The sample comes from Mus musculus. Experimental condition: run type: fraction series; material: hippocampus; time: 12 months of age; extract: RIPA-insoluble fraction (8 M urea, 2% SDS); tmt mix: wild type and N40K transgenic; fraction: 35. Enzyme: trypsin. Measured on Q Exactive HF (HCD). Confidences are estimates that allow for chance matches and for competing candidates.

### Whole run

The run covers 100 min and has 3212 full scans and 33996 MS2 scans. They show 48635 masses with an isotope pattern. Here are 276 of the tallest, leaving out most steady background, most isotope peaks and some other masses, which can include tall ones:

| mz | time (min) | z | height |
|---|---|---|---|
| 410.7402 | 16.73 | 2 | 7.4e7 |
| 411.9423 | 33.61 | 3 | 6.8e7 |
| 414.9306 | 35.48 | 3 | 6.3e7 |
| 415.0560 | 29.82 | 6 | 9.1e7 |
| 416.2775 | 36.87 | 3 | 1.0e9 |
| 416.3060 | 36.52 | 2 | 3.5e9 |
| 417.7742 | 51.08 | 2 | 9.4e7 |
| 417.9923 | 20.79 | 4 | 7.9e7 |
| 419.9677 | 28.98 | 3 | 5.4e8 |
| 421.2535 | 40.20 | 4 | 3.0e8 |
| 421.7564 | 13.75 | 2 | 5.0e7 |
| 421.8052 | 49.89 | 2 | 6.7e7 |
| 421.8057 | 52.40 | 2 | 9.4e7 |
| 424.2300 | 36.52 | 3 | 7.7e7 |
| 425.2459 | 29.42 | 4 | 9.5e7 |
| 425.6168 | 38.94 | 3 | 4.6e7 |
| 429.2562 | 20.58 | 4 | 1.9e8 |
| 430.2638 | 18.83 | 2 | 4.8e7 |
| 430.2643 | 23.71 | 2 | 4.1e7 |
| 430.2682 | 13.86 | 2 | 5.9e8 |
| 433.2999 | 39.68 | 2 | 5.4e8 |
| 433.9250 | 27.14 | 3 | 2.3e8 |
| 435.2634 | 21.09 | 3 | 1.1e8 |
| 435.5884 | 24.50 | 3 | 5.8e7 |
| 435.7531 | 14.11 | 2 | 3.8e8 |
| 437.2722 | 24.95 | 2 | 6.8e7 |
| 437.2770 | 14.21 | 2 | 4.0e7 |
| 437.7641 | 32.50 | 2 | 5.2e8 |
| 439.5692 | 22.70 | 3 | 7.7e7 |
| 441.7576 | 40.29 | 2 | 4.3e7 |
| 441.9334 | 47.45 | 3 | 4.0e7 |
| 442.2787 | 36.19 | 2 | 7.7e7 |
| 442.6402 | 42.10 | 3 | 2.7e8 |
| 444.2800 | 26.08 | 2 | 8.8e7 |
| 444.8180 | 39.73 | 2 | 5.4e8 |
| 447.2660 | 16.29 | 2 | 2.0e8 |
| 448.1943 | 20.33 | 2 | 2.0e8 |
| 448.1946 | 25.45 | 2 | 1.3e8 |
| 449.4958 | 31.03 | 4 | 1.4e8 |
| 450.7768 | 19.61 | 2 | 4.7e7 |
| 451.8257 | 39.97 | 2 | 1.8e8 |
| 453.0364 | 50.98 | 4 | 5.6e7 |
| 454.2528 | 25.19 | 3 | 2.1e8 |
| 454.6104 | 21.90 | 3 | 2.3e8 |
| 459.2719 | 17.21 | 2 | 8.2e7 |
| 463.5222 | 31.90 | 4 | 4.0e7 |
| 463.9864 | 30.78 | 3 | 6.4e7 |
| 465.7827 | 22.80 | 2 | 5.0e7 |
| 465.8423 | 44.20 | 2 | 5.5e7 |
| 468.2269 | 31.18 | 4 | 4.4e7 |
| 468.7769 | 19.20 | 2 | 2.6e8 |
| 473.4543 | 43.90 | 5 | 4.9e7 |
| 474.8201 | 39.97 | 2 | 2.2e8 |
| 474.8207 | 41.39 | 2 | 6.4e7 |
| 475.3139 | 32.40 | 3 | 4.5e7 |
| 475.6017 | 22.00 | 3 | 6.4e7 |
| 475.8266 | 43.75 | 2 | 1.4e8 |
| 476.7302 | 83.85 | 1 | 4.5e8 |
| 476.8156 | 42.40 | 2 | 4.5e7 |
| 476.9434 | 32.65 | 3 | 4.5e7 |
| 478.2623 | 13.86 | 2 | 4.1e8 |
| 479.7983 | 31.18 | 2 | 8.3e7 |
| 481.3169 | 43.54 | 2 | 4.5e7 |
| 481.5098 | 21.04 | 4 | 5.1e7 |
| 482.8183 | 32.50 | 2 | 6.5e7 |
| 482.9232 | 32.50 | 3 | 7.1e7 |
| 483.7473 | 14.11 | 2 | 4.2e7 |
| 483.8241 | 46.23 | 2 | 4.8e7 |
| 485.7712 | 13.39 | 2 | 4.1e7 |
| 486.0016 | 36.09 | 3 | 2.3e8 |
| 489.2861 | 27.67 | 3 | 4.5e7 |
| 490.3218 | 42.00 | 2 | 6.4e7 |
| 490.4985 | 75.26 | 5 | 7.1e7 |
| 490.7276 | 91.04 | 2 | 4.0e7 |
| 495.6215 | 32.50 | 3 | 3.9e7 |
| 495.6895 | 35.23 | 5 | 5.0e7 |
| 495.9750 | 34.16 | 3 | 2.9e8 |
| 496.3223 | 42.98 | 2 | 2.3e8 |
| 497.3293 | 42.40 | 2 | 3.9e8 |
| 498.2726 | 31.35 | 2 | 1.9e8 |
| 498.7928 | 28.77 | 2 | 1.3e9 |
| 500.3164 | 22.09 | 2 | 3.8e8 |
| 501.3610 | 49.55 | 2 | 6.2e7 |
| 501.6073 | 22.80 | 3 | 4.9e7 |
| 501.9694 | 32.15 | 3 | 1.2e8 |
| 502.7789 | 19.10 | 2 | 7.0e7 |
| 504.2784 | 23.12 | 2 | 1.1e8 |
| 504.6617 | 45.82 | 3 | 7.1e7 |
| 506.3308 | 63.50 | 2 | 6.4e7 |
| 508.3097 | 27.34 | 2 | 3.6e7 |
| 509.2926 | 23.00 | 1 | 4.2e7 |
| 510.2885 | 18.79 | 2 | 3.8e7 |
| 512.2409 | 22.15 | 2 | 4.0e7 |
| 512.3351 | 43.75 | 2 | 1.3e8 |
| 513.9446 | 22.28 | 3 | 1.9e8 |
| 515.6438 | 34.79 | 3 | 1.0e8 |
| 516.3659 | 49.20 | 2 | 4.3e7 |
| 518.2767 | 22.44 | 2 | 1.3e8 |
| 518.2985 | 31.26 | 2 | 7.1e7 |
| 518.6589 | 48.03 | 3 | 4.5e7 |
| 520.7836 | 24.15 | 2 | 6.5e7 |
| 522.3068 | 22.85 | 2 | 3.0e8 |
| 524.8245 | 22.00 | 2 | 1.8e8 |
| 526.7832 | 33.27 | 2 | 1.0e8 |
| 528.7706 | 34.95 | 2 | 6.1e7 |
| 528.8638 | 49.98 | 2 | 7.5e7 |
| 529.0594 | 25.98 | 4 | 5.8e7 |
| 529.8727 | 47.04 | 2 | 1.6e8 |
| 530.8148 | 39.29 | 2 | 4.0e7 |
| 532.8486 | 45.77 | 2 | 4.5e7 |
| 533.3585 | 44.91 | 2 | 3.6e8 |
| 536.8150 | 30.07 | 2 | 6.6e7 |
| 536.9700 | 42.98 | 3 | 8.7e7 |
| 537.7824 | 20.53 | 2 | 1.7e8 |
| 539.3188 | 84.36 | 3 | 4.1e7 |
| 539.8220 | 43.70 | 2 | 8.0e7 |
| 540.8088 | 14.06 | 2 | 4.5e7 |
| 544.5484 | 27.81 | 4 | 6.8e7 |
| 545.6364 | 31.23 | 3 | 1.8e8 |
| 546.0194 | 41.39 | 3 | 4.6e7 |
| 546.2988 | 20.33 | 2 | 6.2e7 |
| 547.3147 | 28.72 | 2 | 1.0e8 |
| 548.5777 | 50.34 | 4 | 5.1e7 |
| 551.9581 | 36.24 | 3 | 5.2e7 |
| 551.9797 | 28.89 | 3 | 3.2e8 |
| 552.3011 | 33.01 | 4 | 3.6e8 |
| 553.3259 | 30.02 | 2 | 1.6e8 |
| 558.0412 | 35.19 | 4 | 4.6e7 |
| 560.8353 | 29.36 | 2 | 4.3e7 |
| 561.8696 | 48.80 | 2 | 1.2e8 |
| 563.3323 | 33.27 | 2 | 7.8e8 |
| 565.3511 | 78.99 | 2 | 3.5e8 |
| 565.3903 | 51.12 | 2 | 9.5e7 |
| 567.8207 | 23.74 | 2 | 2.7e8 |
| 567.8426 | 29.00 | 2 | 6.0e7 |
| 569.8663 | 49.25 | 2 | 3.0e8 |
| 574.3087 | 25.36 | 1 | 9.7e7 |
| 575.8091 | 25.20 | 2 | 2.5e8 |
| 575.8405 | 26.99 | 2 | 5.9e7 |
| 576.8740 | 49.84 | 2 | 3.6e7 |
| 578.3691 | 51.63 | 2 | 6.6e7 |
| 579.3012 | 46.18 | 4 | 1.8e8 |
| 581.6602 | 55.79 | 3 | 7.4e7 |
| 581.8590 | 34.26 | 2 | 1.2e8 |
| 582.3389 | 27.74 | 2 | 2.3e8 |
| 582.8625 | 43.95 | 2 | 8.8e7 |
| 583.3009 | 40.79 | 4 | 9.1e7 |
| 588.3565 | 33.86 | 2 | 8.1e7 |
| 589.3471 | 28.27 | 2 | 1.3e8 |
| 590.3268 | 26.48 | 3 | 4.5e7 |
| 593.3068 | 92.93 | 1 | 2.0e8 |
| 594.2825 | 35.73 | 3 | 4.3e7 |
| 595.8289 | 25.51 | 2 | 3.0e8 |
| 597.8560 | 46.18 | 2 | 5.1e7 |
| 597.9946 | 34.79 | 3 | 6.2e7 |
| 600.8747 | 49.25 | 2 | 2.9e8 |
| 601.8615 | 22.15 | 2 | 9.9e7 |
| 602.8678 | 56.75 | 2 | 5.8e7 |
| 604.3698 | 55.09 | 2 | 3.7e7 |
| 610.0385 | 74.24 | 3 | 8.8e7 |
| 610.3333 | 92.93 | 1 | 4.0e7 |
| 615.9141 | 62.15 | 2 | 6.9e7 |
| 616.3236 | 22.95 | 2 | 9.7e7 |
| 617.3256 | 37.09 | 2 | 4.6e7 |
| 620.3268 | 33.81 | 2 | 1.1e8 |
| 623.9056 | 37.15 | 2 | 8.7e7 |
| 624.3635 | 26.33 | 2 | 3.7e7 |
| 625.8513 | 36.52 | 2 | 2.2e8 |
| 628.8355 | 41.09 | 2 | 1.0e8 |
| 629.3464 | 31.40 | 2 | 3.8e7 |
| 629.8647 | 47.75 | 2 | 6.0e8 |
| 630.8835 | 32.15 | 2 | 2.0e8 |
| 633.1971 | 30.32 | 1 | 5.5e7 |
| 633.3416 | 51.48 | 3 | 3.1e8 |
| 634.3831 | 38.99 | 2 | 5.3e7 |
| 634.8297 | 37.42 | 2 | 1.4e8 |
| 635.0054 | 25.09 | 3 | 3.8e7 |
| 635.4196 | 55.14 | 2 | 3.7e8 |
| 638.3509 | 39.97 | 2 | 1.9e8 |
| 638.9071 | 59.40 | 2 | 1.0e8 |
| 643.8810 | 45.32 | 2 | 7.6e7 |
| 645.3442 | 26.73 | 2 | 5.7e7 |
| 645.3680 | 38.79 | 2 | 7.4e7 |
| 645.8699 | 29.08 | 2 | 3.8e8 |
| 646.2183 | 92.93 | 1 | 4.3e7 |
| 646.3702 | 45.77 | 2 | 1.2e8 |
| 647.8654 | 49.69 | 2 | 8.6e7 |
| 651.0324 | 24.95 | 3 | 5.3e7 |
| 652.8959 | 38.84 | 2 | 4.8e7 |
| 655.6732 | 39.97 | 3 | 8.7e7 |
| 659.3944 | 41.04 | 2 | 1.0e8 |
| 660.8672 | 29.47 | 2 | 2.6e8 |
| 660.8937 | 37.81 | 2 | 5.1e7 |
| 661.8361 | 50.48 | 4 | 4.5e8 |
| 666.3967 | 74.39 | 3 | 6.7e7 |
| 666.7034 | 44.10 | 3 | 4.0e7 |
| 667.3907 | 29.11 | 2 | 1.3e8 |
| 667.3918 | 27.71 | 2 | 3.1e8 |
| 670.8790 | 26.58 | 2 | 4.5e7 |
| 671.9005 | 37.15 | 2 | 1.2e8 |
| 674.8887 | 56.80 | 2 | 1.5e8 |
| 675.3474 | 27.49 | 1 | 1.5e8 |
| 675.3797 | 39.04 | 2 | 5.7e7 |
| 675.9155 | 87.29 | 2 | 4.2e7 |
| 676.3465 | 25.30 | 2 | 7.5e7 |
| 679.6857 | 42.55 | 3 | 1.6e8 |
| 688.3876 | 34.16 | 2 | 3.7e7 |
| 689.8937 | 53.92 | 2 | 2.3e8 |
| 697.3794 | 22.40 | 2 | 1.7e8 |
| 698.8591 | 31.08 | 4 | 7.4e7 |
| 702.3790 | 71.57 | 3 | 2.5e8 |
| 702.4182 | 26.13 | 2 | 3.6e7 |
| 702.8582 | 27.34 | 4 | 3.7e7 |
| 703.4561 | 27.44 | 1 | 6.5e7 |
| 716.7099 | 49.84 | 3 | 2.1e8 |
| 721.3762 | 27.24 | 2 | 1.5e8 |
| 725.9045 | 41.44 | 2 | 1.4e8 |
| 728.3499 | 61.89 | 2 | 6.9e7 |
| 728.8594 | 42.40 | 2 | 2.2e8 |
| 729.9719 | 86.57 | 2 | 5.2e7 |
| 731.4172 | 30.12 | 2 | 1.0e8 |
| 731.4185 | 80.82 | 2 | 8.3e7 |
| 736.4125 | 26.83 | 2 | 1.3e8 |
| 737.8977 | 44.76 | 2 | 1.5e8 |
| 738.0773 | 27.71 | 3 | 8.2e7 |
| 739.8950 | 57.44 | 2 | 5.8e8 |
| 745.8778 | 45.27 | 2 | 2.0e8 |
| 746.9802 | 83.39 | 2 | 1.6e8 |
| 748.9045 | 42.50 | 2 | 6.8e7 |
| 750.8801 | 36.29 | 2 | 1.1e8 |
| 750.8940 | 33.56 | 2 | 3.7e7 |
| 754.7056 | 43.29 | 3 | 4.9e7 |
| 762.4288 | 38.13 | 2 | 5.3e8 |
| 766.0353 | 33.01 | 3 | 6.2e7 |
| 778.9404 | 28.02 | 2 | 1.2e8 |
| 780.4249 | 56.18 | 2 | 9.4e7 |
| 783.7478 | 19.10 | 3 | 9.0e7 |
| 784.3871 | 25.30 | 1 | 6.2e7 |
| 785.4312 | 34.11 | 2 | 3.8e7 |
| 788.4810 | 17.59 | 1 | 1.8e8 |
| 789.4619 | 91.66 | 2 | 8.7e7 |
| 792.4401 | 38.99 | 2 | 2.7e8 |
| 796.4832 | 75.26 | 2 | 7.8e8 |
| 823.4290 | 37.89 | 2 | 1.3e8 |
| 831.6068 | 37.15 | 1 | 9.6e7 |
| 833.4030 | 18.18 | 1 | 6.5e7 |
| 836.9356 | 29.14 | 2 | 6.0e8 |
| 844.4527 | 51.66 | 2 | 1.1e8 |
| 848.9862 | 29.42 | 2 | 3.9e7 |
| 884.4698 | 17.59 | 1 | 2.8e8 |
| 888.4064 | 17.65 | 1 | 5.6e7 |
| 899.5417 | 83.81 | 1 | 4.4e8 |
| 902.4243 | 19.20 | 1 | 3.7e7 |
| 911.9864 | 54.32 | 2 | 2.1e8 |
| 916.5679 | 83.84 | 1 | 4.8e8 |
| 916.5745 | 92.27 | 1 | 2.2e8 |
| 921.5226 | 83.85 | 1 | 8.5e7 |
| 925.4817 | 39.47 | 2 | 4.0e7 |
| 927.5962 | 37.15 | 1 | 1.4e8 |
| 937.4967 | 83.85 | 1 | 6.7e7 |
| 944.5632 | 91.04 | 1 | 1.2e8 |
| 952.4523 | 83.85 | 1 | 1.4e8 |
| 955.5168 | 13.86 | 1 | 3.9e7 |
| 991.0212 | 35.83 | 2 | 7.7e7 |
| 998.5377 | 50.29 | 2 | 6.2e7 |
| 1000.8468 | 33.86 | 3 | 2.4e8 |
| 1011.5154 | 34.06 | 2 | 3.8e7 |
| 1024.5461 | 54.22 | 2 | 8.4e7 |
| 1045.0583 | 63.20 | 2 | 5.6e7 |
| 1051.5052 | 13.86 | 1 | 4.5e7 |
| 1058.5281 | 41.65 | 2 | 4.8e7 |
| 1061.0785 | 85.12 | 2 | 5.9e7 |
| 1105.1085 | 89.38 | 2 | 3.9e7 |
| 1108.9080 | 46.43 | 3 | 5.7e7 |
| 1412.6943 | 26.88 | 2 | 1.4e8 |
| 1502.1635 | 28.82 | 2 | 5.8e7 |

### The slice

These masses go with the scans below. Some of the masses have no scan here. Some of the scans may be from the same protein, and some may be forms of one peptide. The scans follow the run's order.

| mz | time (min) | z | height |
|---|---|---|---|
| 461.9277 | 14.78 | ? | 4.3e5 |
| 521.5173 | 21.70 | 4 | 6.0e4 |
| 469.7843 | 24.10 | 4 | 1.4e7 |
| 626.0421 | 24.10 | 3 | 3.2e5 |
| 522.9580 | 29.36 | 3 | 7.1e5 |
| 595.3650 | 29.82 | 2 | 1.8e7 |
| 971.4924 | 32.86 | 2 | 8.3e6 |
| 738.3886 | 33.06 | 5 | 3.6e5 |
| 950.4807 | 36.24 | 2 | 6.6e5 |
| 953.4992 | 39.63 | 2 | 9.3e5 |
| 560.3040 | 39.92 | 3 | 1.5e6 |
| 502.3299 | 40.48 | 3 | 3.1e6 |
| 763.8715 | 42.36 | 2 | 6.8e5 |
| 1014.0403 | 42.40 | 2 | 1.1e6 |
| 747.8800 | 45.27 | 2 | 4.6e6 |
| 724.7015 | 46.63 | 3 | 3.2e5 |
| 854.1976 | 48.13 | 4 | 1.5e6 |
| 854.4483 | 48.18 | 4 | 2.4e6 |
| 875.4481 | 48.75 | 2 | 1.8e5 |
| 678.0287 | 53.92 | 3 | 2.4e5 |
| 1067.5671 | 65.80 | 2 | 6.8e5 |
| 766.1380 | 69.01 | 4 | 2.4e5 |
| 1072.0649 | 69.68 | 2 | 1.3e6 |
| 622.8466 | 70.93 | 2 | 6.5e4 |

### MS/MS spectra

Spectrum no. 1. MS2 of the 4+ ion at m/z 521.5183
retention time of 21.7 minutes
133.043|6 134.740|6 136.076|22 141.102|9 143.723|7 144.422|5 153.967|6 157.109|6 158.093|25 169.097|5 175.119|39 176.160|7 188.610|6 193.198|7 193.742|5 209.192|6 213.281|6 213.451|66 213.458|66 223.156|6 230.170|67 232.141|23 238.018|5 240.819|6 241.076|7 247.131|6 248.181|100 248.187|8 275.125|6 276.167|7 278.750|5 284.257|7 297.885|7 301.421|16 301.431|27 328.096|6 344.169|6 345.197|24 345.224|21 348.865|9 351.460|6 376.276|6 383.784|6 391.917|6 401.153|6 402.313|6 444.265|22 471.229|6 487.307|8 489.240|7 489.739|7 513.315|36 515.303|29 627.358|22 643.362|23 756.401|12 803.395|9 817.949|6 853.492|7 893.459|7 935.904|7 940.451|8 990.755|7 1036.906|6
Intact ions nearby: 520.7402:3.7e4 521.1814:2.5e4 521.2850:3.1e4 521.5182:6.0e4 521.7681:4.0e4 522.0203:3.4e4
Assigned peaks: y1 175.12; y2 232.14; y3 345.22; y5 513.32; y6 627.36; y7 756.40; y8 893.46; b1 345.20; b2 444.27; b3 515.30; b4 643.36; b5 803.40; b6 940.45; y1-H2O 157.11; y1-NH3 158.09; a3 487.31; immonium C(cam) 133.04; tag ion 230.17
Interpretation: [TMT6plex]-DVAQC[Carbamidomethyl]HLHHENPALGR (prob. 99%)
Source protein: IQ motif and SEC7 domain-containing protein 2 (Iqsec2, Q5DU25)

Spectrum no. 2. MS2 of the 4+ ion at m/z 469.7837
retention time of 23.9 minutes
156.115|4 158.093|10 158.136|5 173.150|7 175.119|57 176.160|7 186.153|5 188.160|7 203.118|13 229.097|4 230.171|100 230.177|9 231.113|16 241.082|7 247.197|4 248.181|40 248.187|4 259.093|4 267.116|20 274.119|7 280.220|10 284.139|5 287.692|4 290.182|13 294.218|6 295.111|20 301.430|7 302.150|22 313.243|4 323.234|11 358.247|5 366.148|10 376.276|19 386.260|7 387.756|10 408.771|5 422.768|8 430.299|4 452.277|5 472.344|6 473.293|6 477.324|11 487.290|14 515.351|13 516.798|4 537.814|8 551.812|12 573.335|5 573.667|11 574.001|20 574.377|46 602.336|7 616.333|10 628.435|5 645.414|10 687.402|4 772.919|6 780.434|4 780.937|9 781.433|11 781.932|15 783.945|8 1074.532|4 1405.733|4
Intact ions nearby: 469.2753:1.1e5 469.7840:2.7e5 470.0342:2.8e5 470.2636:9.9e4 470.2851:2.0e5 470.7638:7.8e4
Assigned peaks: y1 175.12; y3++ 323.23; y4++ 387.76; y5++ 452.28; y6++ 516.80; b1++ 294.22; b2++ 358.25; b3++ 422.77; b4++ 487.29; b5++ 551.81; b6++ 616.33; y1-NH3 158.09; y2-NH3 515.35; y3-NH3 628.44; tag ion 230.17
Interpretation: [TMT6plex]-K[TMT6plex]QEEEEIK[TMT6plex]R (prob. 99%)
Source protein: IQ motif and SEC7 domain-containing protein 2 (Iqsec2, Q5DU25)

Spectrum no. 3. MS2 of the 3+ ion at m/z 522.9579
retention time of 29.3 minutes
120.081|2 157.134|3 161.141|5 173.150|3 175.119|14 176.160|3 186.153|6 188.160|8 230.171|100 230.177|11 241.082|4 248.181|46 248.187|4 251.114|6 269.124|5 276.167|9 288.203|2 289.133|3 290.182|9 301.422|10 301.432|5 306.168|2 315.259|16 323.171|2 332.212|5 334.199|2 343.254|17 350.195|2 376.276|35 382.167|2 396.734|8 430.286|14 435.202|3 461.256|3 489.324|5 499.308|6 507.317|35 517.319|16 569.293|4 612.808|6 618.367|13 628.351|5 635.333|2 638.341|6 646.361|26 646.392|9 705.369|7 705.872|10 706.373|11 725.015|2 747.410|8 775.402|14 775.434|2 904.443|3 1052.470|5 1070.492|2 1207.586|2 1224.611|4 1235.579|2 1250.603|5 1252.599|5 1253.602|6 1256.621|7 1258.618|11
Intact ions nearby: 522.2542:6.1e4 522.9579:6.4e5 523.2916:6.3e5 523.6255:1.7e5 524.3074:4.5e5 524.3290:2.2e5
Assigned peaks: y1 376.28; y2 507.32; y3++ 332.21; y4++ 396.73; y5++ 461.26; y7++ 569.29; y8 1224.61; y8++ 612.81; b1 343.25; b2 430.29; b3 517.32; b4 646.36; b5 775.40; b6 904.44; y3-NH3 646.39; y4-NH3 775.43; y8-NH3 1207.59; b3-H2O 499.31; b4-H2O 628.35; a1 315.26; a3 489.32; a4 618.37; a5 747.41; tag ion 230.17
Interpretation: [TMT6plex]-ISSEEERMK[TMT6plex] (prob. 99%)
Source protein: Coiled-coil-helix-coiled-coil-helix domain containing 3 (Chchd3, D3Z0L4)

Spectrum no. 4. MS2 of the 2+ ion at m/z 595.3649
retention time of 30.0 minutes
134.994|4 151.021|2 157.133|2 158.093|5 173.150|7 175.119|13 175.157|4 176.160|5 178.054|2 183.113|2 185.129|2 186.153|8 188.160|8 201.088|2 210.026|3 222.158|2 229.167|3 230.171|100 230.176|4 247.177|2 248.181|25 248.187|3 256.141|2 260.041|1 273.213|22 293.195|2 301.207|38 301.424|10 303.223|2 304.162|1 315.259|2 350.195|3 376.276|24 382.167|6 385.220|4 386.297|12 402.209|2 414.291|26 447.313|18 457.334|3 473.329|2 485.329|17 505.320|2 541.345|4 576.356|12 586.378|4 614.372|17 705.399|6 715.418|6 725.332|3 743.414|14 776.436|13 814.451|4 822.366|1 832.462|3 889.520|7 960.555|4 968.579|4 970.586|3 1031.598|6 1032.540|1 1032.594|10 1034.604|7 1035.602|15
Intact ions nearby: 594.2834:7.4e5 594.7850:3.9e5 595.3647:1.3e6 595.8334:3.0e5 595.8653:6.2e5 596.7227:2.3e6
Assigned peaks: y1 376.28; y2 447.31; y3 576.36; y4 705.40; y5 776.44; y6 889.52; b1 301.21; b2 414.29; b3 485.33; b4 614.37; b5 743.41; b6 814.45; a1 273.21; a2 386.30; a3 457.33; a4 586.38; a5 715.42; internal-LA-CO 157.13; internal-LA 185.13; internal-AE 201.09; tag ion 230.17
Interpretation: [TMT6plex]-ALAEEAK[TMT6plex] (prob. 99%)
Source protein: Plectin (Plec, Q9QXS1)

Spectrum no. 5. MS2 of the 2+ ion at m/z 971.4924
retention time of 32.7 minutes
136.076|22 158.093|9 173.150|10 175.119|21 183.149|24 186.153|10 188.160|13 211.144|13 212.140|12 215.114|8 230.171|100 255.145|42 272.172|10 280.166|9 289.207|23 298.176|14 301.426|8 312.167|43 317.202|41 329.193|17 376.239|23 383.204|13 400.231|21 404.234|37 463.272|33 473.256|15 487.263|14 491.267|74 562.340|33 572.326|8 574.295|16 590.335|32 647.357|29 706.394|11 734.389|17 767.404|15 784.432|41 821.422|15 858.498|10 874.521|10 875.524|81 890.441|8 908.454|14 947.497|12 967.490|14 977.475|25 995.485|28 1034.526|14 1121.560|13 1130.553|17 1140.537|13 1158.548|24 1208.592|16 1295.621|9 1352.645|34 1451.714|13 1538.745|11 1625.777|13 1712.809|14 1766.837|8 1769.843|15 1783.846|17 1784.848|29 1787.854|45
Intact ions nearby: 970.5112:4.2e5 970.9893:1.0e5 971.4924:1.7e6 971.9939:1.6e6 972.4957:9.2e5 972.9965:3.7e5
Assigned peaks: y1 175.12; y2 272.17; y3 329.19; y4 400.23; y5 487.26; y6 574.30; y8 784.43; y9 947.50; y10 1034.53; y11 1121.56; y12 1208.59; y13 1295.62; y14 1352.65; y15 1451.71; y16 1538.75; y17 1625.78; b1 317.20; b2 404.23; b3 491.27; b4 590.34; b5 647.36; b6 734.39; b7 821.42; b8 908.45; b9 995.49; b10 1158.55; y1-NH3 158.09; y2-NH3 255.15; y3-NH3 312.17; y4-NH3 383.20; y8-NH3 767.40; b3-H2O 473.26; b4-H2O 572.33; b8-H2O 890.44; b9-H2O 977.48; b10-H2O 1140.54; a1 289.21; a2 376.24; a3 463.27; a4 562.34; a6 706.39; a9 967.49; a10 1130.55; internal-PI-CO 183.15; internal-PI 211.14; internal-PIS-H2O 280.17; internal-PIS 298.18; immonium Y 136.08; tag ion 230.17
Interpretation: [TMT6plex]-SSSVGSSSSYPISSAGPR (prob. 99%)
Source protein: Plectin (Plec, Q9QXS1)

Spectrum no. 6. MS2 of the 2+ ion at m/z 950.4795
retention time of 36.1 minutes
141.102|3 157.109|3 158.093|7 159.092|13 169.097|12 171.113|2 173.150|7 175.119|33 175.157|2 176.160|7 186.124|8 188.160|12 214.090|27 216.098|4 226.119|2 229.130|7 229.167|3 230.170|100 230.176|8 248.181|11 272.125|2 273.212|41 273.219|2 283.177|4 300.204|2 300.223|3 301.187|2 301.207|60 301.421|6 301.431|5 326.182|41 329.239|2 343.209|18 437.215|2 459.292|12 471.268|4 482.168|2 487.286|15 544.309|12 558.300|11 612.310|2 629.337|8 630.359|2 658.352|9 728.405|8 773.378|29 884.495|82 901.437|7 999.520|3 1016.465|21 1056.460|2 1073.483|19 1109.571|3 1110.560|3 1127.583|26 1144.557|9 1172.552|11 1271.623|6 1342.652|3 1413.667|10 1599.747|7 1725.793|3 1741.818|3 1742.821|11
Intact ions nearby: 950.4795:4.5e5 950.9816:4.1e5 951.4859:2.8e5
Assigned peaks: y1 175.12; y3 343.21; y4 471.27; y5 558.30; y6 629.34; y7 728.41; y9 884.50; y10 999.52; y11 1127.58; y14 1413.67; y15 1599.75; b1 301.21; b2 487.29; b3 544.31; b4 658.35; b5 773.38; b6 901.44; b7 1016.47; b8 1073.48; b9 1172.55; b10 1271.62; b11 1342.65; y1-H2O 157.11; y1-NH3 158.09; y2-NH3 229.13; y3-NH3 326.18; y6-NH3 612.31; y11-H2O 1109.57; y11-NH3 1110.56; b8-NH3 1056.46; a1 273.21; a2 459.29; a4 630.36; a9 1144.56; internal-PA-CO 141.10; internal-PA 169.10; internal-VA 171.11; internal-SQ 216.10; internal-QP 226.12; internal-DGV 272.13; immonium W 159.09; tag ion 230.17
Interpretation: [TMT6plex]-AWGNN[Deamidated]QDGVVASQPAR (prob. 99%)
Source protein: Synaptosomal-associated protein 25 (Snap25, P60879)

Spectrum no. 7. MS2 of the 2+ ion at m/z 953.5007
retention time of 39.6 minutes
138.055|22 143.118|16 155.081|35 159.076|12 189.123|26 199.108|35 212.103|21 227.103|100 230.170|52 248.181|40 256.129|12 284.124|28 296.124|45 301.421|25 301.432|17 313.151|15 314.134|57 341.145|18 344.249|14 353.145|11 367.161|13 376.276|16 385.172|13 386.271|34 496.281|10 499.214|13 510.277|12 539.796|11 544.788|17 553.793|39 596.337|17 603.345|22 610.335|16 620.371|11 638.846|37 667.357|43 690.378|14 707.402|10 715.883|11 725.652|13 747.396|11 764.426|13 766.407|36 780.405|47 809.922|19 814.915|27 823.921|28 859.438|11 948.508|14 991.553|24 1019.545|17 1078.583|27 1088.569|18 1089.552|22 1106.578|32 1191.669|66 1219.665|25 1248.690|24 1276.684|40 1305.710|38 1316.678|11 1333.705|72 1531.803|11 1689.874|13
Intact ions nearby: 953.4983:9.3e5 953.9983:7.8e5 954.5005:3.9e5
Assigned peaks: y2 189.12; b1 386.27; b3 620.37; b4 707.40; b5 764.43; b7 948.51; b8 1019.55; b9 1106.58; b9++ 553.79; b10 1219.67; b10++ 610.34; b11 1276.68; b11++ 638.85; b12 1333.71; b12++ 667.36; b13++ 715.88; b14++ 780.41; b15++ 823.92; b16++ 859.44; b3-NH3 603.35; b4-NH3 690.38; b5-NH3 747.40; b9-H2O 1088.57; b9-NH3 1089.55; b9-H2O++ 544.79; b12-NH3 1316.68; b15-H2O++ 814.92; a8 991.55; a9 1078.58; a10 1191.67; a11 1248.69; a12 1305.71; internal-GP 155.08; internal-AS 159.08; internal-PE-CO 199.11; internal-GGP 212.10; internal-PE 227.10; internal-PSA 256.13; internal-GPE 284.12; internal-PES-H2O 296.12; internal-ASGP 313.15; internal-PES 314.13; internal-GGPE 341.15; internal-PESA 385.17; tag ion 230.17
Interpretation: [TMT6plex]-RYASGPSASLGGPESAVA (prob. 99%)
Source protein: Plectin (Plec, Q9QXS1)

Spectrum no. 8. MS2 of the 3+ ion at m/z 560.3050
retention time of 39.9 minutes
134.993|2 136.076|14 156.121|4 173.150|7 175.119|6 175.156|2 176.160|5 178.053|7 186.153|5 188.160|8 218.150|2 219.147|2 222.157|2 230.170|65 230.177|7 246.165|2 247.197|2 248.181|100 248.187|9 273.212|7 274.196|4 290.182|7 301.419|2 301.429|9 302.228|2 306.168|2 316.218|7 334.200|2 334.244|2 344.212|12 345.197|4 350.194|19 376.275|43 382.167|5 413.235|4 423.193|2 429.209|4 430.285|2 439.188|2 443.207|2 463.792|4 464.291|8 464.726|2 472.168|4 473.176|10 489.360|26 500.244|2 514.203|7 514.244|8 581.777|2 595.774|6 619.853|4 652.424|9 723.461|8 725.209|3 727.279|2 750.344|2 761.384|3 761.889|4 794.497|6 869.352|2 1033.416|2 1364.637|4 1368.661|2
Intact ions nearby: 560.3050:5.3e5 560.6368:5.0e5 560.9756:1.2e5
Assigned peaks: -
Interpretation: no peptide assigned

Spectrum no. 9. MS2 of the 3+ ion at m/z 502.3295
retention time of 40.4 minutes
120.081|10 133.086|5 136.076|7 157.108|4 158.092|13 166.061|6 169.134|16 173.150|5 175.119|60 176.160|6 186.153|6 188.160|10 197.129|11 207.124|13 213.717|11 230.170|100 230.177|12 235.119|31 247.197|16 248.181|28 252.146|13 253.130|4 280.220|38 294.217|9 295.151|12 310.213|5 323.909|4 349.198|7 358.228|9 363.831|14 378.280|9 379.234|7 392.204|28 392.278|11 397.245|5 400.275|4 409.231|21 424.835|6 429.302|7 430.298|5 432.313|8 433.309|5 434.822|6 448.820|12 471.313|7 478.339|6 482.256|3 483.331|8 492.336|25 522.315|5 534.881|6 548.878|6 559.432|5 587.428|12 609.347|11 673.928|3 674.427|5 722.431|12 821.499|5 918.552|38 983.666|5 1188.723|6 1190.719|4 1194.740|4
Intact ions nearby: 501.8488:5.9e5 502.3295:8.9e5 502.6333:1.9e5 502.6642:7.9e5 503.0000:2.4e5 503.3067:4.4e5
Assigned peaks: y1 175.12; y3 409.23; y4 522.32; y5 609.35; y6 722.43; y7 821.50; y8 918.55; b1 587.43; b1++ 294.22; b3++ 392.28; b4++ 448.82; b5 983.67; b5++ 492.34; b6++ 548.88; y1-H2O 157.11; y1-NH3 158.09; y2-NH3 295.15; y3-NH3 392.20; b5-H2O++ 483.33; a1 559.43; internal-PVL 310.21; internal-PVLS 397.25; tag ion 230.17
Interpretation: [TMT6plex]-K[TMT6plex]PVLSLPHR (prob. 99%)
Source protein: IQ motif and SEC7 domain-containing protein 2 (Iqsec2, Q5DU25)

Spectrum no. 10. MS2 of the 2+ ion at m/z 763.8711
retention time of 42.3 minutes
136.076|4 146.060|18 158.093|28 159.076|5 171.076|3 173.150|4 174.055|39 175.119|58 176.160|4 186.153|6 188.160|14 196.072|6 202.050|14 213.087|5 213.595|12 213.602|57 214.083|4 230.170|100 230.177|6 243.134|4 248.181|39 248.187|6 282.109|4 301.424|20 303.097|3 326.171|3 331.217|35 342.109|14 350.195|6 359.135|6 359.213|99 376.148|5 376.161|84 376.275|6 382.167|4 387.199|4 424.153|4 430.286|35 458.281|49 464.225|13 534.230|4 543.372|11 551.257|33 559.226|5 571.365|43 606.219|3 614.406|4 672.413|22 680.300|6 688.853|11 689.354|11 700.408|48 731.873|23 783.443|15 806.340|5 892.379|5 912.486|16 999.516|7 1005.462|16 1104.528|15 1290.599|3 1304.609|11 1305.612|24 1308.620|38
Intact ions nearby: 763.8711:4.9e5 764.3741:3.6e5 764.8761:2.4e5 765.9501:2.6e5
Assigned peaks: y1 175.12; y3 464.23; y4 551.26; y5 680.30; b1 359.21; b2 458.28; b3 571.37; b4 700.41; y1-NH3 158.09; y2-NH3 376.16; y4-NH3 534.23; y7-CH4SO 892.38; y8-CH4SO 1005.46; y9-CH4SO 1104.53; b5-CH4SO 783.44; b6-CH4SO 912.49; b7-CH4SO 999.52; a1 331.22; a2 430.29; a3 543.37; a4 672.41; precursor-CH4SO++ 731.87; internal-SA 159.08; internal-LE 243.13; tag ion 230.17
Interpretation: [TMT6plex]-EVLEM[Oxidation]ESAW[Dioxidation]R (prob. 90%)
Source protein: Plectin (Plec, Q9QXS1)

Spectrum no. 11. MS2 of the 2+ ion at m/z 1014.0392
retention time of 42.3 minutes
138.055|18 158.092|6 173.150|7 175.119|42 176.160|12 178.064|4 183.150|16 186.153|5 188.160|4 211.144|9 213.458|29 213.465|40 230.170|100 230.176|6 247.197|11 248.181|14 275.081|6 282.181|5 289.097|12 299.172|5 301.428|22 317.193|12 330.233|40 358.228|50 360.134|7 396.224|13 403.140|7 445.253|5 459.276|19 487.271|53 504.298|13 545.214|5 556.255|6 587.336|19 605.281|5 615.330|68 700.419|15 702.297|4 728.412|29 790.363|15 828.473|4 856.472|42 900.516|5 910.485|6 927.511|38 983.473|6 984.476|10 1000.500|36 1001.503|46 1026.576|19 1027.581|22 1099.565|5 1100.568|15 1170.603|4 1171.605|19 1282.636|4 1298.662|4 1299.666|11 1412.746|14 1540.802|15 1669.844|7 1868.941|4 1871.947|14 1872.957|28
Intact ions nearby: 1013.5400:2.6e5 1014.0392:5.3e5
Assigned peaks: y1 175.12; y3 317.19; y4 445.25; y5 605.28; y7 790.36; y9 1000.50; y10 1099.57; y11 1170.60; y12 1298.66; b1 358.23; b2 487.27; b3 615.33; b4 728.41; b5 856.47; b6 927.51; b7 1026.58; y1-NH3 158.09; y6-NH3 702.30; y9-NH3 983.47; b6-NH3 910.49; a1 330.23; a2 459.28; a3 587.34; a4 700.42; a5 828.47; internal-PI-CO 183.15; internal-PI 211.14; internal-NC[Carbamidomethyl] 275.08; internal-PIA 282.18; internal-C[Carbamidomethyl]Q 289.10; internal-QAV 299.17; internal-C[Carbamidomethyl]QA 360.13; internal-QAVP 396.22; internal-NC[Carbamidomethyl]Q 403.14; internal-PIANC[Carbamidomethyl] 556.26; tag ion 230.17; y9-NH3 iso1 984.48; y9 iso1 1001.50; b7 iso1 1027.58; y10 iso1 1100.57; y11 iso1 1171.61; y12 iso1 1299.67
Interpretation: [TMT6plex]-QEQIQAVPIANC[Carbamidomethyl]QAAR with an M+1 precursor (prob. 90%)
Source protein: Plectin (Plec, Q9QXS1)

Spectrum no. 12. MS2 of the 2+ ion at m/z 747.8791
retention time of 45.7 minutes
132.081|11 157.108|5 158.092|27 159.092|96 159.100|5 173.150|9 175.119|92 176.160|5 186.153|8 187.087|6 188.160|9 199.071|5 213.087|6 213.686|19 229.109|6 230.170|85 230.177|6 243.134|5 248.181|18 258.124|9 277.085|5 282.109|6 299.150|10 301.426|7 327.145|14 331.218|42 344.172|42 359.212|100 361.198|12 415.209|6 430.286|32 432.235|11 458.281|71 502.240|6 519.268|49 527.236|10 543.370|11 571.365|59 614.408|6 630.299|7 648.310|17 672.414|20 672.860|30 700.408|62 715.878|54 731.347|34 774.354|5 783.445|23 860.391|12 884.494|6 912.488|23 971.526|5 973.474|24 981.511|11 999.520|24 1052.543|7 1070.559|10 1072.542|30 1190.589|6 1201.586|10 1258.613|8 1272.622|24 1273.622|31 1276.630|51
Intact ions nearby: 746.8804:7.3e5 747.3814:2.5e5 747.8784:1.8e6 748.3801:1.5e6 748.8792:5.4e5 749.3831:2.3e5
Compared with scan 10, the neutral mass is about 31.98 Da lighter. Recurring here: scan 10's b1, b2, b3, b4 and y1. Shifted by that mass: that scan's y3 to 432.24, y4 to 519.27, y5 to 648.31.
Assigned peaks: y1 175.12; y2 361.20; y3 432.24; y4 519.27; y5 648.31; b1 359.21; b2 458.28; b3 571.37; b4 700.41; y1-H2O 157.11; y1-NH3 158.09; y2-NH3 344.17; y3-NH3 415.21; y4-NH3 502.24; y5-H2O 630.30; y6-CH4SO 731.35; y7-CH4SO 860.39; y8-CH4SO 973.47; y9-CH4SO 1072.54; b5-CH4SO 783.45; b6-CH4SO 912.49; b7-CH4SO 999.52; b8-CH4SO 1070.56; a1 331.22; a2 430.29; a3 543.37; a4 672.41; precursor-CH4SO++ 715.88; internal-LE 243.13; internal-AW 258.12; internal-EM[Oxidation] 277.09; immonium W 159.09; tag ion 230.17
Interpretation: [TMT6plex]-EVLEM[Oxidation]ESAWR (prob. 99%)
Source protein: Plectin (Plec, Q9QXS1)

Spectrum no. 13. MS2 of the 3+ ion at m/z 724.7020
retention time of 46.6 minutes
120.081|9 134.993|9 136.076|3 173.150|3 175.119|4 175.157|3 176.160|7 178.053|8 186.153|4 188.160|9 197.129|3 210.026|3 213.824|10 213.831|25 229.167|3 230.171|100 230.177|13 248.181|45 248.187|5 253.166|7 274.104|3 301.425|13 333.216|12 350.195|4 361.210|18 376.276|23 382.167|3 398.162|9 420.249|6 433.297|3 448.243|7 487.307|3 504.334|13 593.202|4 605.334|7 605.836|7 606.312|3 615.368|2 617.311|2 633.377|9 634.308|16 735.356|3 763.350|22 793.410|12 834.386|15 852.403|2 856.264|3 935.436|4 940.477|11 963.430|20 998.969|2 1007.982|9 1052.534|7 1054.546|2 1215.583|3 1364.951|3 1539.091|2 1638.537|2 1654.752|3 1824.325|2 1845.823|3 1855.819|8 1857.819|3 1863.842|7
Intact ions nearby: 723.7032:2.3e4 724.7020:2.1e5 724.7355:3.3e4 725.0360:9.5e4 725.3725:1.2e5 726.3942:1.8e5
Assigned peaks: y1 376.28; y2 504.33; y3 633.38; y4 793.41; y5 940.48; y7++ 605.33; b1 361.21; b2 448.24; b4 634.31; b5 763.35; b6 834.39; b7 963.43; y2-NH3 487.31; y3-H2O 615.37; b9-NH3 1215.58; a1 333.22; a2 420.25; a4 606.31; a5 735.36; a7 935.44; internal-SGE 274.10; immonium F 120.08; tag ion 230.17; y7++ iso1 605.84
Interpretation: [TMT6plex]-MSGEEAEIRFC[Carbamidomethyl]EQK[TMT6plex] (prob. 99%)
Source protein: ATP-dependent RNA helicase A (Dhx9, O70133)

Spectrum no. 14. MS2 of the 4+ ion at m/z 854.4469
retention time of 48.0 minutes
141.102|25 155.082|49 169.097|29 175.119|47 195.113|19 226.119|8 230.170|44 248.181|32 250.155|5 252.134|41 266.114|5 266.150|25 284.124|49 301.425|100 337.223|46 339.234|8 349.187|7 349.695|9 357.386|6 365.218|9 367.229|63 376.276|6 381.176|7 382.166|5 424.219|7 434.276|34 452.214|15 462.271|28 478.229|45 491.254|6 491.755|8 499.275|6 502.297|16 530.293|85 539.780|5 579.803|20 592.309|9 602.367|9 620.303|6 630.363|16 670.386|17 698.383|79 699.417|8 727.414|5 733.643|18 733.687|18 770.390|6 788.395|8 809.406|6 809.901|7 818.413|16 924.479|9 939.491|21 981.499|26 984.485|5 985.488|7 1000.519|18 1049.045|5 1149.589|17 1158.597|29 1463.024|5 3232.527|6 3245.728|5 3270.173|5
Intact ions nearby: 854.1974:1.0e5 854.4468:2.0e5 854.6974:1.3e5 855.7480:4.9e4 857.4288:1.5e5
Assigned peaks: y1 175.12; y13 1158.60; y13++ 579.80; y18++ 818.41; y22++ 1000.52; y23++ 1049.05; b1 367.23; b2 530.29; b4 698.38; b4++ 349.70; b6 924.48; b7 981.50; b7++ 491.25; b8++ 539.78; b9 1149.59; y5-NH3 499.28; y18-H2O++ 809.41; y18-NH3++ 809.90; a1 339.23; a2 502.30; a4 670.39; internal-GPA 226.12; internal-PPG 252.13; internal-PEG-H2O 266.11; internal-PAP 266.15; internal-PEG 284.12; internal-PPGP 349.19; internal-PGPL 365.22; internal-PEGP 381.18; internal-PAPEG 452.21; internal-PPGPL 462.27; internal-PPAPN[Deamidated] 478.23; tag ion 230.17; b7++ iso1 491.76
Interpretation: [TMT6plex]-HYPAPEGPAPAPPGPLPPAPN[Deamidated]SGTGPSGVAGGRR with an M+1 precursor (prob. 90%)
Source protein: IQ motif and SEC7 domain-containing protein 2 (Iqsec2, Q5DU25)

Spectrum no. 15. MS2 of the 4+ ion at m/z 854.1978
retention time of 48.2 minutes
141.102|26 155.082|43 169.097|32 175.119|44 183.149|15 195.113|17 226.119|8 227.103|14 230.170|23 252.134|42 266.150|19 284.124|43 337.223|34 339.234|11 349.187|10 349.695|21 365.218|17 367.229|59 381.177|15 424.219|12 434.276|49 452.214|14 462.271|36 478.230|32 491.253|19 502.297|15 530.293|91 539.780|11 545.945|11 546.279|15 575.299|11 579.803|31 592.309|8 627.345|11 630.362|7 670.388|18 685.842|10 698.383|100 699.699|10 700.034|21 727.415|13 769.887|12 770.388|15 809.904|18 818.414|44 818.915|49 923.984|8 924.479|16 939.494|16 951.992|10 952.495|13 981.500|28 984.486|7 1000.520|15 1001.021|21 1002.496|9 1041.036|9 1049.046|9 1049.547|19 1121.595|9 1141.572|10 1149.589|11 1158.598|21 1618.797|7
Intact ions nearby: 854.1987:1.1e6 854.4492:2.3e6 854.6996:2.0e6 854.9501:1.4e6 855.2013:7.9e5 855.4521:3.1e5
Assigned peaks: y1 175.12; y13 1158.60; y13++ 579.80; y15++ 685.84; y17++ 769.89; y18++ 818.41; y18+++ 545.95; y21++ 951.99; y22++ 1000.52; y23++ 1049.05; y23+++ 699.70; b1 367.23; b2 530.29; b3 627.35; b4 698.38; b4++ 349.70; b6 924.48; b7 981.50; b7++ 491.25; b8++ 539.78; b9 1149.59; b9++ 575.30; y13-NH3 1141.57; y18-NH3 1618.80; y18-NH3++ 809.90; a1 339.23; a2 502.30; a4 670.39; a9 1121.60; internal-PA-CO 141.10; internal-GP 155.08; internal-PA 169.10; internal-PP 195.11; internal-GPA 226.12; internal-PE 227.10; internal-PPG 252.13; internal-PAP 266.15; internal-PEG 284.12; internal-PPGP 349.19; internal-PGPL 365.22; internal-PEGP 381.18; internal-PAPEG 452.21; internal-PPGPL 462.27; internal-PPAPN[Deamidated] 478.23; tag ion 230.17; y18+++ iso1 546.28; y23+++ iso1 700.03; y17++ iso1 770.39; y18++ iso1 818.92; y21++ iso1 952.50; y22++ iso1 1001.02; y23++ iso1 1049.55
Interpretation: [TMT6plex]-HYPAPEGPAPAPPGPLPPAPN[Deamidated]SGTGPSGVAGGRR (prob. 90%)
Source protein: IQ motif and SEC7 domain-containing protein 2 (Iqsec2, Q5DU25)

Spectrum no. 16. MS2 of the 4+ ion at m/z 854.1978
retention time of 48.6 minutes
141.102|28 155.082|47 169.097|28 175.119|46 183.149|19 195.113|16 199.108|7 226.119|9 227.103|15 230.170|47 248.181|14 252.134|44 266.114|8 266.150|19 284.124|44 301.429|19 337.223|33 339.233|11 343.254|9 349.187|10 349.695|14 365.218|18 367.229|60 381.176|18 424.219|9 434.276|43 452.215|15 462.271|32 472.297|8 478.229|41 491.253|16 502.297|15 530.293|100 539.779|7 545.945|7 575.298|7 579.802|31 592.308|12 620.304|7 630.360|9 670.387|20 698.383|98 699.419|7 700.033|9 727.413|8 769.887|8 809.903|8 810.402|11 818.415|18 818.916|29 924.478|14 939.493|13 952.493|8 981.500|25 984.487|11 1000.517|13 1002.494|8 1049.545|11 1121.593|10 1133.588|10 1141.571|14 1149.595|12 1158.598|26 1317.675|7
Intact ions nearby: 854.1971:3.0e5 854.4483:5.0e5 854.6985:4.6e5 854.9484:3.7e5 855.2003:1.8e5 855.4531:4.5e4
The same precursor as scan 15 and at about the same time. The peaks in common include scan 15's b9++, y1, y13, y13++, y17++, y18++, y18+++ and y22++.
Assigned peaks: y1 175.12; y13 1158.60; y13++ 579.80; y17++ 769.89; y18++ 818.42; y18+++ 545.95; y22++ 1000.52; b1 367.23; b2 530.29; b4 698.38; b4++ 349.70; b6 924.48; b7 981.50; b7++ 491.25; b8++ 539.78; b9 1149.60; b9++ 575.30; b11 1317.68; y13-NH3 1141.57; y18-NH3++ 809.90; a1 339.23; a2 502.30; a4 670.39; a9 1121.59; internal-PA-CO 141.10; internal-GP 155.08; internal-PA 169.10; internal-PP 195.11; internal-PE-CO 199.11; internal-GPA 226.12; internal-PE 227.10; internal-PPG 252.13; internal-PEG-H2O 266.11; internal-PAP 266.15; internal-PEG 284.12; internal-PPGP 349.19; internal-PGPL 365.22; internal-PEGP 381.18; internal-PAPEG 452.22; internal-PPGPL 462.27; internal-PPAPN[Deamidated] 478.23; tag ion 230.17; y18-NH3++ iso1 810.40; y18++ iso1 818.92
Interpretation: [TMT6plex]-HYPAPEGPAPAPPGPLPPAPN[Deamidated]SGTGPSGVAGGRR (prob. 90%)
Source protein: IQ motif and SEC7 domain-containing protein 2 (Iqsec2, Q5DU25)

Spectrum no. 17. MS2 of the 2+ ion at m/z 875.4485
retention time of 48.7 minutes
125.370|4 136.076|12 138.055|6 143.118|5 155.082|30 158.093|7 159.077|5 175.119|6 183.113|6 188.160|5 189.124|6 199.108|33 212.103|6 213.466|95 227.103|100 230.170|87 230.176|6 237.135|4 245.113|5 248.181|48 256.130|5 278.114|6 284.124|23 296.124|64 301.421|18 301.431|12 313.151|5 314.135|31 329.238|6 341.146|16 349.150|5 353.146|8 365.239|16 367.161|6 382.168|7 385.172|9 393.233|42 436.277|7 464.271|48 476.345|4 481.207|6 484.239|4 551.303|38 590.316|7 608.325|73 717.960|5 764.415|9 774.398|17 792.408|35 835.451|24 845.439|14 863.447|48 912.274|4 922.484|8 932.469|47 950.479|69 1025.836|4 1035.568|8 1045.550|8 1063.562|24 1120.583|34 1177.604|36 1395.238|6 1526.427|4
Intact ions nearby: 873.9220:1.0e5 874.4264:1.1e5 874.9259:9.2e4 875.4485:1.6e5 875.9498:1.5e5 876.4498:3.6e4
Compared with scan 7, the neutral mass is about 156.10 Da lighter. Recurring here: scan 7's y2. Shifted by that mass: that scan's b3 to 464.27 (b2 here), b4 to 551.30 (b3 here), b5 to 608.33 (b4 here), b7 to 792.41 (b6 here), b8 to 863.45 (b7 here).
Assigned peaks: y2 189.12; b1 393.23; b2 464.27; b3 551.30; b4 608.33; b6 792.41; b7 863.45; b8 950.48; b9 1063.56; b10 1120.58; b11 1177.60; b4-H2O 590.32; b6-H2O 774.40; b7-H2O 845.44; b8-H2O 932.47; b9-H2O 1045.55; a1 365.24; a2 436.28; a6 764.42; a7 835.45; a8 922.48; a9 1035.57; internal-GP 155.08; internal-AS 159.08; internal-PE-CO 199.11; internal-GGP 212.10; internal-PE 227.10; internal-PSA 256.13; internal-GPE 284.12; internal-PES-H2O 296.12; internal-ASGP 313.15; internal-PES 314.14; internal-GGPE 341.15; internal-PESA 385.17; internal-PESAV 484.24; immonium Y 136.08; tag ion 230.17
Interpretation: [TMT6plex]-YASGPSASLGGPESAVA (prob. 99%)
Source protein: Plectin (Plec, Q9QXS1)

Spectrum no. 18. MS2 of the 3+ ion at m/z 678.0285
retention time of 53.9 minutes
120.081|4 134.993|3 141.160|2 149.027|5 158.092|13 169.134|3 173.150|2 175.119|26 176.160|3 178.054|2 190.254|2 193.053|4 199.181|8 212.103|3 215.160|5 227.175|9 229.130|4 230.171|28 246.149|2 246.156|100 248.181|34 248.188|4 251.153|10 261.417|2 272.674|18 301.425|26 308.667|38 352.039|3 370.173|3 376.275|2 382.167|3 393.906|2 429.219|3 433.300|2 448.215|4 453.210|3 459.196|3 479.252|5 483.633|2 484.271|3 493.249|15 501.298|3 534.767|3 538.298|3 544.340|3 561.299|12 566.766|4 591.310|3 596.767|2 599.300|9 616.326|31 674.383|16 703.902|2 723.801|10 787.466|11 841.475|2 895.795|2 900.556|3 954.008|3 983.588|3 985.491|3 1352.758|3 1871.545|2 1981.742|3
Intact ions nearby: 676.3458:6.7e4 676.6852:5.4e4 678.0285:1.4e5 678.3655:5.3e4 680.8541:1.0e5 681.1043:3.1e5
Assigned peaks: y1 175.12; y2 246.16; y4 448.22; y5 561.30; y6 674.38; y7 787.47; y8 900.56; b2 501.30; b2++ 251.15; b3 616.33; b3++ 308.67; b6++ 429.22; b7 985.49; b7++ 493.25; b8++ 566.77; y1-NH3 158.09; y2-NH3 229.13; y9-CH4SO 983.59; y13-CH4SO 1352.76; b2-NH3 484.27; b3-NH3 599.30; internal-LL-CO 199.18; internal-LL 227.18; internal-PSGQ 370.17; tag ion 230.17
Interpretation: [TMT6plex]-RDDPSGQM[Oxidation]LLLLSDAR (prob. 99%)
Source protein: Plectin (Plec, Q9QXS1)

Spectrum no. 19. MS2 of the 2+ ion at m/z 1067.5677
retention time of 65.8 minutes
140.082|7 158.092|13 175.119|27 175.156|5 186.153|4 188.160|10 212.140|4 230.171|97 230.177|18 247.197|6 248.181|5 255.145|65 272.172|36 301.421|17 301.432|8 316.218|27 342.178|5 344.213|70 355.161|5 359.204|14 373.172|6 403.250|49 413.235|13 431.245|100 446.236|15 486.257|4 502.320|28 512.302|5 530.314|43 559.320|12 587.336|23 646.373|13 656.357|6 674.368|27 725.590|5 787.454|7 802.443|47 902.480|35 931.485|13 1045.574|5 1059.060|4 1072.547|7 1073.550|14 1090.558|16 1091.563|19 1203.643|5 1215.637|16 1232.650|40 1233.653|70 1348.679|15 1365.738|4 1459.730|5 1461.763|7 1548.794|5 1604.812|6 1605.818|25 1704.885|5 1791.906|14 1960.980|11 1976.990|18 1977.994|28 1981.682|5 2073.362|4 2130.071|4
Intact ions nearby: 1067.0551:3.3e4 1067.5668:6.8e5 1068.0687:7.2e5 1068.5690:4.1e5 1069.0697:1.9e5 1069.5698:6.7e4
Assigned peaks: y1 175.12; y2 272.17; y3 359.20; y4 446.24; y5 559.32; y8 802.44; y9 931.49; y12 1232.65; y16 1604.81; b1 344.21; b2 431.25; b3 530.31; b4 587.34; b5 674.37; b6 787.45; b7 902.48; b9 1090.56; b10 1203.64; y1-NH3 158.09; y2-NH3 255.15; y3-NH3 342.18; b2-H2O 413.24; b3-H2O 512.30; b5-H2O 656.36; b9-H2O 1072.55; a1 316.22; a2 403.25; a3 502.32; a5 646.37; precursor-NH3++ 1059.06; internal-GSLD 373.17; tag ion 230.17; b9 iso1 1091.56
Interpretation: [TMT6plex]-NSVGSLDSTIEGSVISSPR (prob. 99%)
Source protein: IQ motif and SEC7 domain-containing protein 2 (Iqsec2, Q5DU25)

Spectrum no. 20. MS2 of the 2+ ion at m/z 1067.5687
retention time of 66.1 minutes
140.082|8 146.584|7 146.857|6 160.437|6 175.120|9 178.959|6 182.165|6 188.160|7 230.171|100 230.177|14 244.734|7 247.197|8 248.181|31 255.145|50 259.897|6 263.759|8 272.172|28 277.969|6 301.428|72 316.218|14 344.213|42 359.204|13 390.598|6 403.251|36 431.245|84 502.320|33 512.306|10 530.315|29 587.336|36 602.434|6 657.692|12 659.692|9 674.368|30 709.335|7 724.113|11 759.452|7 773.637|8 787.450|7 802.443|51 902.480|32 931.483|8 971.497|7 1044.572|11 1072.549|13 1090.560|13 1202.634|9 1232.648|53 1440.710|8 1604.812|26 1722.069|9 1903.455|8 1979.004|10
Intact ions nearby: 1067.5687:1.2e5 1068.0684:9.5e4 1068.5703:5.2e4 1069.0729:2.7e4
The same precursor as scan 19 and at about the same time. Recurring here: scan 19's b9, y1, y2, y3, y8, y9, y12 and y16.
Assigned peaks: y1 175.12; y2 272.17; y3 359.20; y8 802.44; y9 931.48; y10 1044.57; y12 1232.65; y16 1604.81; b1 344.21; b2 431.25; b3 530.32; b4 587.34; b5 674.37; b6 787.45; b7 902.48; b9 1090.56; y2-NH3 255.15; b3-H2O 512.31; b8-H2O 971.50; b9-H2O 1072.55; a1 316.22; a2 403.25; a3 502.32; a6 759.45; tag ion 230.17
Interpretation: [TMT6plex]-NSVGSLDSTIEGSVISSPR (prob. 99%)
Source protein: IQ motif and SEC7 domain-containing protein 2 (Iqsec2, Q5DU25)

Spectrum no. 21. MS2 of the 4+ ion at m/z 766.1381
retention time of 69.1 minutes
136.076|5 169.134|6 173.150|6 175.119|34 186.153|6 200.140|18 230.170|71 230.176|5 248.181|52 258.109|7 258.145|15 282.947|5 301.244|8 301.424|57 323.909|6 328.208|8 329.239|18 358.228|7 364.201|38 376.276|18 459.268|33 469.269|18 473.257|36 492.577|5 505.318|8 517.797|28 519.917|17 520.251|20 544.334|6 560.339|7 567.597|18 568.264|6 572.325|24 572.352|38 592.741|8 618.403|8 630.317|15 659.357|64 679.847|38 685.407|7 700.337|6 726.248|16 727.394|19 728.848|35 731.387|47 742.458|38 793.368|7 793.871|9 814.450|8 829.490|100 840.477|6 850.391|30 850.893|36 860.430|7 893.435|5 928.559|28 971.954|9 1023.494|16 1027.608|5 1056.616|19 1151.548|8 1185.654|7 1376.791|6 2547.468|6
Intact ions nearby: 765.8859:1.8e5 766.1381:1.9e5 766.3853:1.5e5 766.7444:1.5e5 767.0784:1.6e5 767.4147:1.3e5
Assigned peaks: y1 175.12; y4 459.27; y5 572.35; y7 742.46; y8 829.49; y9 928.56; y10 1056.62; y11 1185.65; b1 329.24; b3 544.33; b4 659.36; a1 301.24; internal-SGI 258.15; tag ion 230.17
Interpretation: [TMT6plex]-VTNDARENEM[Oxidation]DENLEQVSGIIGNLR (prob. 90%)
Source protein: Synaptosomal-associated protein 25 (Snap25, P60879)
Apparently also in the isolation window: [TMT6plex]-ERPDLPPIQYEPVLC[Carbamidomethyl]SR (3+), giving b4 727.39; y6 731.39; b5 840.48; y7 860.43; y8 1023.49; y9 1151.55

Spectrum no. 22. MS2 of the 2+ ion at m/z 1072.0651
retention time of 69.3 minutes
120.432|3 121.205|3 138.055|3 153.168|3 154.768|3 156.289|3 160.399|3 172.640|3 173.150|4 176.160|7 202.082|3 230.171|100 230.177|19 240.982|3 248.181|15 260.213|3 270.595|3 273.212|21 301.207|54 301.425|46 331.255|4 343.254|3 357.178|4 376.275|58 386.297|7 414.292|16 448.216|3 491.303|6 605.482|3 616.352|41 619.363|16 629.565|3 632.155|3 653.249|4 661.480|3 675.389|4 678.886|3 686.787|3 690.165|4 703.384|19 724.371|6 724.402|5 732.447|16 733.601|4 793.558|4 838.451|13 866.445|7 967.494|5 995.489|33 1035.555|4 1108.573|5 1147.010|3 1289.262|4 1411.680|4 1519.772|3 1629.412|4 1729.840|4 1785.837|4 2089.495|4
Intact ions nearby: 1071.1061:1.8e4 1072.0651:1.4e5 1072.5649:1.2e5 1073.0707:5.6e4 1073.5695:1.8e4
Assigned peaks: y1 376.28; y2 491.30; y3 619.36; y4 732.45; y7 1035.56; y13 1729.84; b1 301.21; b2 414.29; b4 616.35; b5 703.38; b6 866.45; b7 995.49; b8 1108.57; b11 1411.68; a1 273.21; a2 386.30; a5 675.39; a6 838.45; a7 967.49; internal-DLQ 357.18; tag ion 230.17
Interpretation: [TMT6plex]-ALSDSYELSTDLQDK[TMT6plex] (prob. 99%)
Source protein: IQ motif and SEC7 domain-containing protein 2 (Iqsec2, Q5DU25)

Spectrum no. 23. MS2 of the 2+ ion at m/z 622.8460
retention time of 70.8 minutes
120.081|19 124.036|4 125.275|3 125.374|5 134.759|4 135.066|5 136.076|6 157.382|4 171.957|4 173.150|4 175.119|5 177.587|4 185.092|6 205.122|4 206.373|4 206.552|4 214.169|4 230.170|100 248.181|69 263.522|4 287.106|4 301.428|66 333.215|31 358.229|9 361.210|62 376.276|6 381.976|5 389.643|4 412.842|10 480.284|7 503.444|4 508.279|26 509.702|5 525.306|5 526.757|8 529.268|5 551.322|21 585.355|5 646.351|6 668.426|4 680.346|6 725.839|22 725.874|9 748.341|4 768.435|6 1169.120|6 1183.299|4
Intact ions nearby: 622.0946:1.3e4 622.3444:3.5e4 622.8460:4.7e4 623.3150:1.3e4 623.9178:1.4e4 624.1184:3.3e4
Assigned peaks: -
Interpretation: no peptide assigned

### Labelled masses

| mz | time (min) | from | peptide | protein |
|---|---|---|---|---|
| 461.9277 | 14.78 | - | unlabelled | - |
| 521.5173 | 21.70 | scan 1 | [TMT6plex]-DVAQC[Carbamidomethyl]HLHHENPALGR | Iqsec2 |
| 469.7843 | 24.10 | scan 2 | [TMT6plex]-K[TMT6plex]QEEEEIK[TMT6plex]R | Iqsec2 |
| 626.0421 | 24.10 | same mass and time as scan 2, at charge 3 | [TMT6plex]-K[TMT6plex]QEEEEIK[TMT6plex]R | Iqsec2 |
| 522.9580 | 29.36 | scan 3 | [TMT6plex]-ISSEEERMK[TMT6plex] | Chchd3 |
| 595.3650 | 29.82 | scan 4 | [TMT6plex]-ALAEEAK[TMT6plex] | Plec |
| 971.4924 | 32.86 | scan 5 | [TMT6plex]-SSSVGSSSSYPISSAGPR | Plec |
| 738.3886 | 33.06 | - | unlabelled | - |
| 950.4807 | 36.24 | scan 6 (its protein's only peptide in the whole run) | [TMT6plex]-AWGNN[Deamidated]QDGVVASQPAR | Snap25 (rests on one peptide) |
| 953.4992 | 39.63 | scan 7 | [TMT6plex]-RYASGPSASLGGPESAVA | Plec |
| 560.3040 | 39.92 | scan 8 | unlabelled | - |
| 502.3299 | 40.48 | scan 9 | [TMT6plex]-K[TMT6plex]PVLSLPHR | Iqsec2 |
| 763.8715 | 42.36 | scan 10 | [TMT6plex]-EVLEM[Oxidation]ESAW[Dioxidation]R | Plec |
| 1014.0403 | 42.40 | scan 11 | [TMT6plex]-QEQIQAVPIANC[Carbamidomethyl]QAAR with an M+1 precursor | Plec |
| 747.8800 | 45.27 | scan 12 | [TMT6plex]-EVLEM[Oxidation]ESAWR | Plec |
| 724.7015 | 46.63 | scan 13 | [TMT6plex]-MSGEEAEIRFC[Carbamidomethyl]EQK[TMT6plex] | Dhx9 |
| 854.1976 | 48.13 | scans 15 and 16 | [TMT6plex]-HYPAPEGPAPAPPGPLPPAPN[Deamidated]SGTGPSGVAGGRR | Iqsec2 |
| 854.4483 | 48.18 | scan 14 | [TMT6plex]-HYPAPEGPAPAPPGPLPPAPN[Deamidated]SGTGPSGVAGGRR with an M+1 precursor | Iqsec2 |
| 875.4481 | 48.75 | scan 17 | [TMT6plex]-YASGPSASLGGPESAVA | Plec |
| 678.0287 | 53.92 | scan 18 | [TMT6plex]-RDDPSGQM[Oxidation]LLLLSDAR | Plec |
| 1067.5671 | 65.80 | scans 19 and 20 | [TMT6plex]-NSVGSLDSTIEGSVISSPR | Iqsec2 |
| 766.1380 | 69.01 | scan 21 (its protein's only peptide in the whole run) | [TMT6plex]-VTNDARENEM[Oxidation]DENLEQVSGIIGNLR | Snap25 (rests on one peptide) |
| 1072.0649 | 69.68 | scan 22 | [TMT6plex]-ALSDSYELSTDLQDK[TMT6plex] | Iqsec2 |
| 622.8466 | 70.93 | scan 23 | unlabelled | - |

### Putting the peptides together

- Scans 1, 2, 9, 14, 15, 16, 19, 20 and 22: 6 peptides of IQ motif and SEC7 domain-containing protein 2 (Iqsec2, Q5DU25). These scans cover residues 153-168, 297-305, 308-322, 637-670, 952-960 and 1147-1165 of its 1478 residues.
- Scans 4, 5, 7, 10, 11, 12, 17 and 18: 7 peptides of Plectin (Plec, Q9QXS1). These scans cover residues 1375-1390, 1953-1959, 3819-3828, 4010-4025, 4391-4408 and 4674-4691 of its 4691 residues.
- Scans 6 and 21: 2 peptides of Synaptosomal-associated protein 25 (Snap25, P60879). These scans cover residues 104-119 and 137-161 of its 206 residues.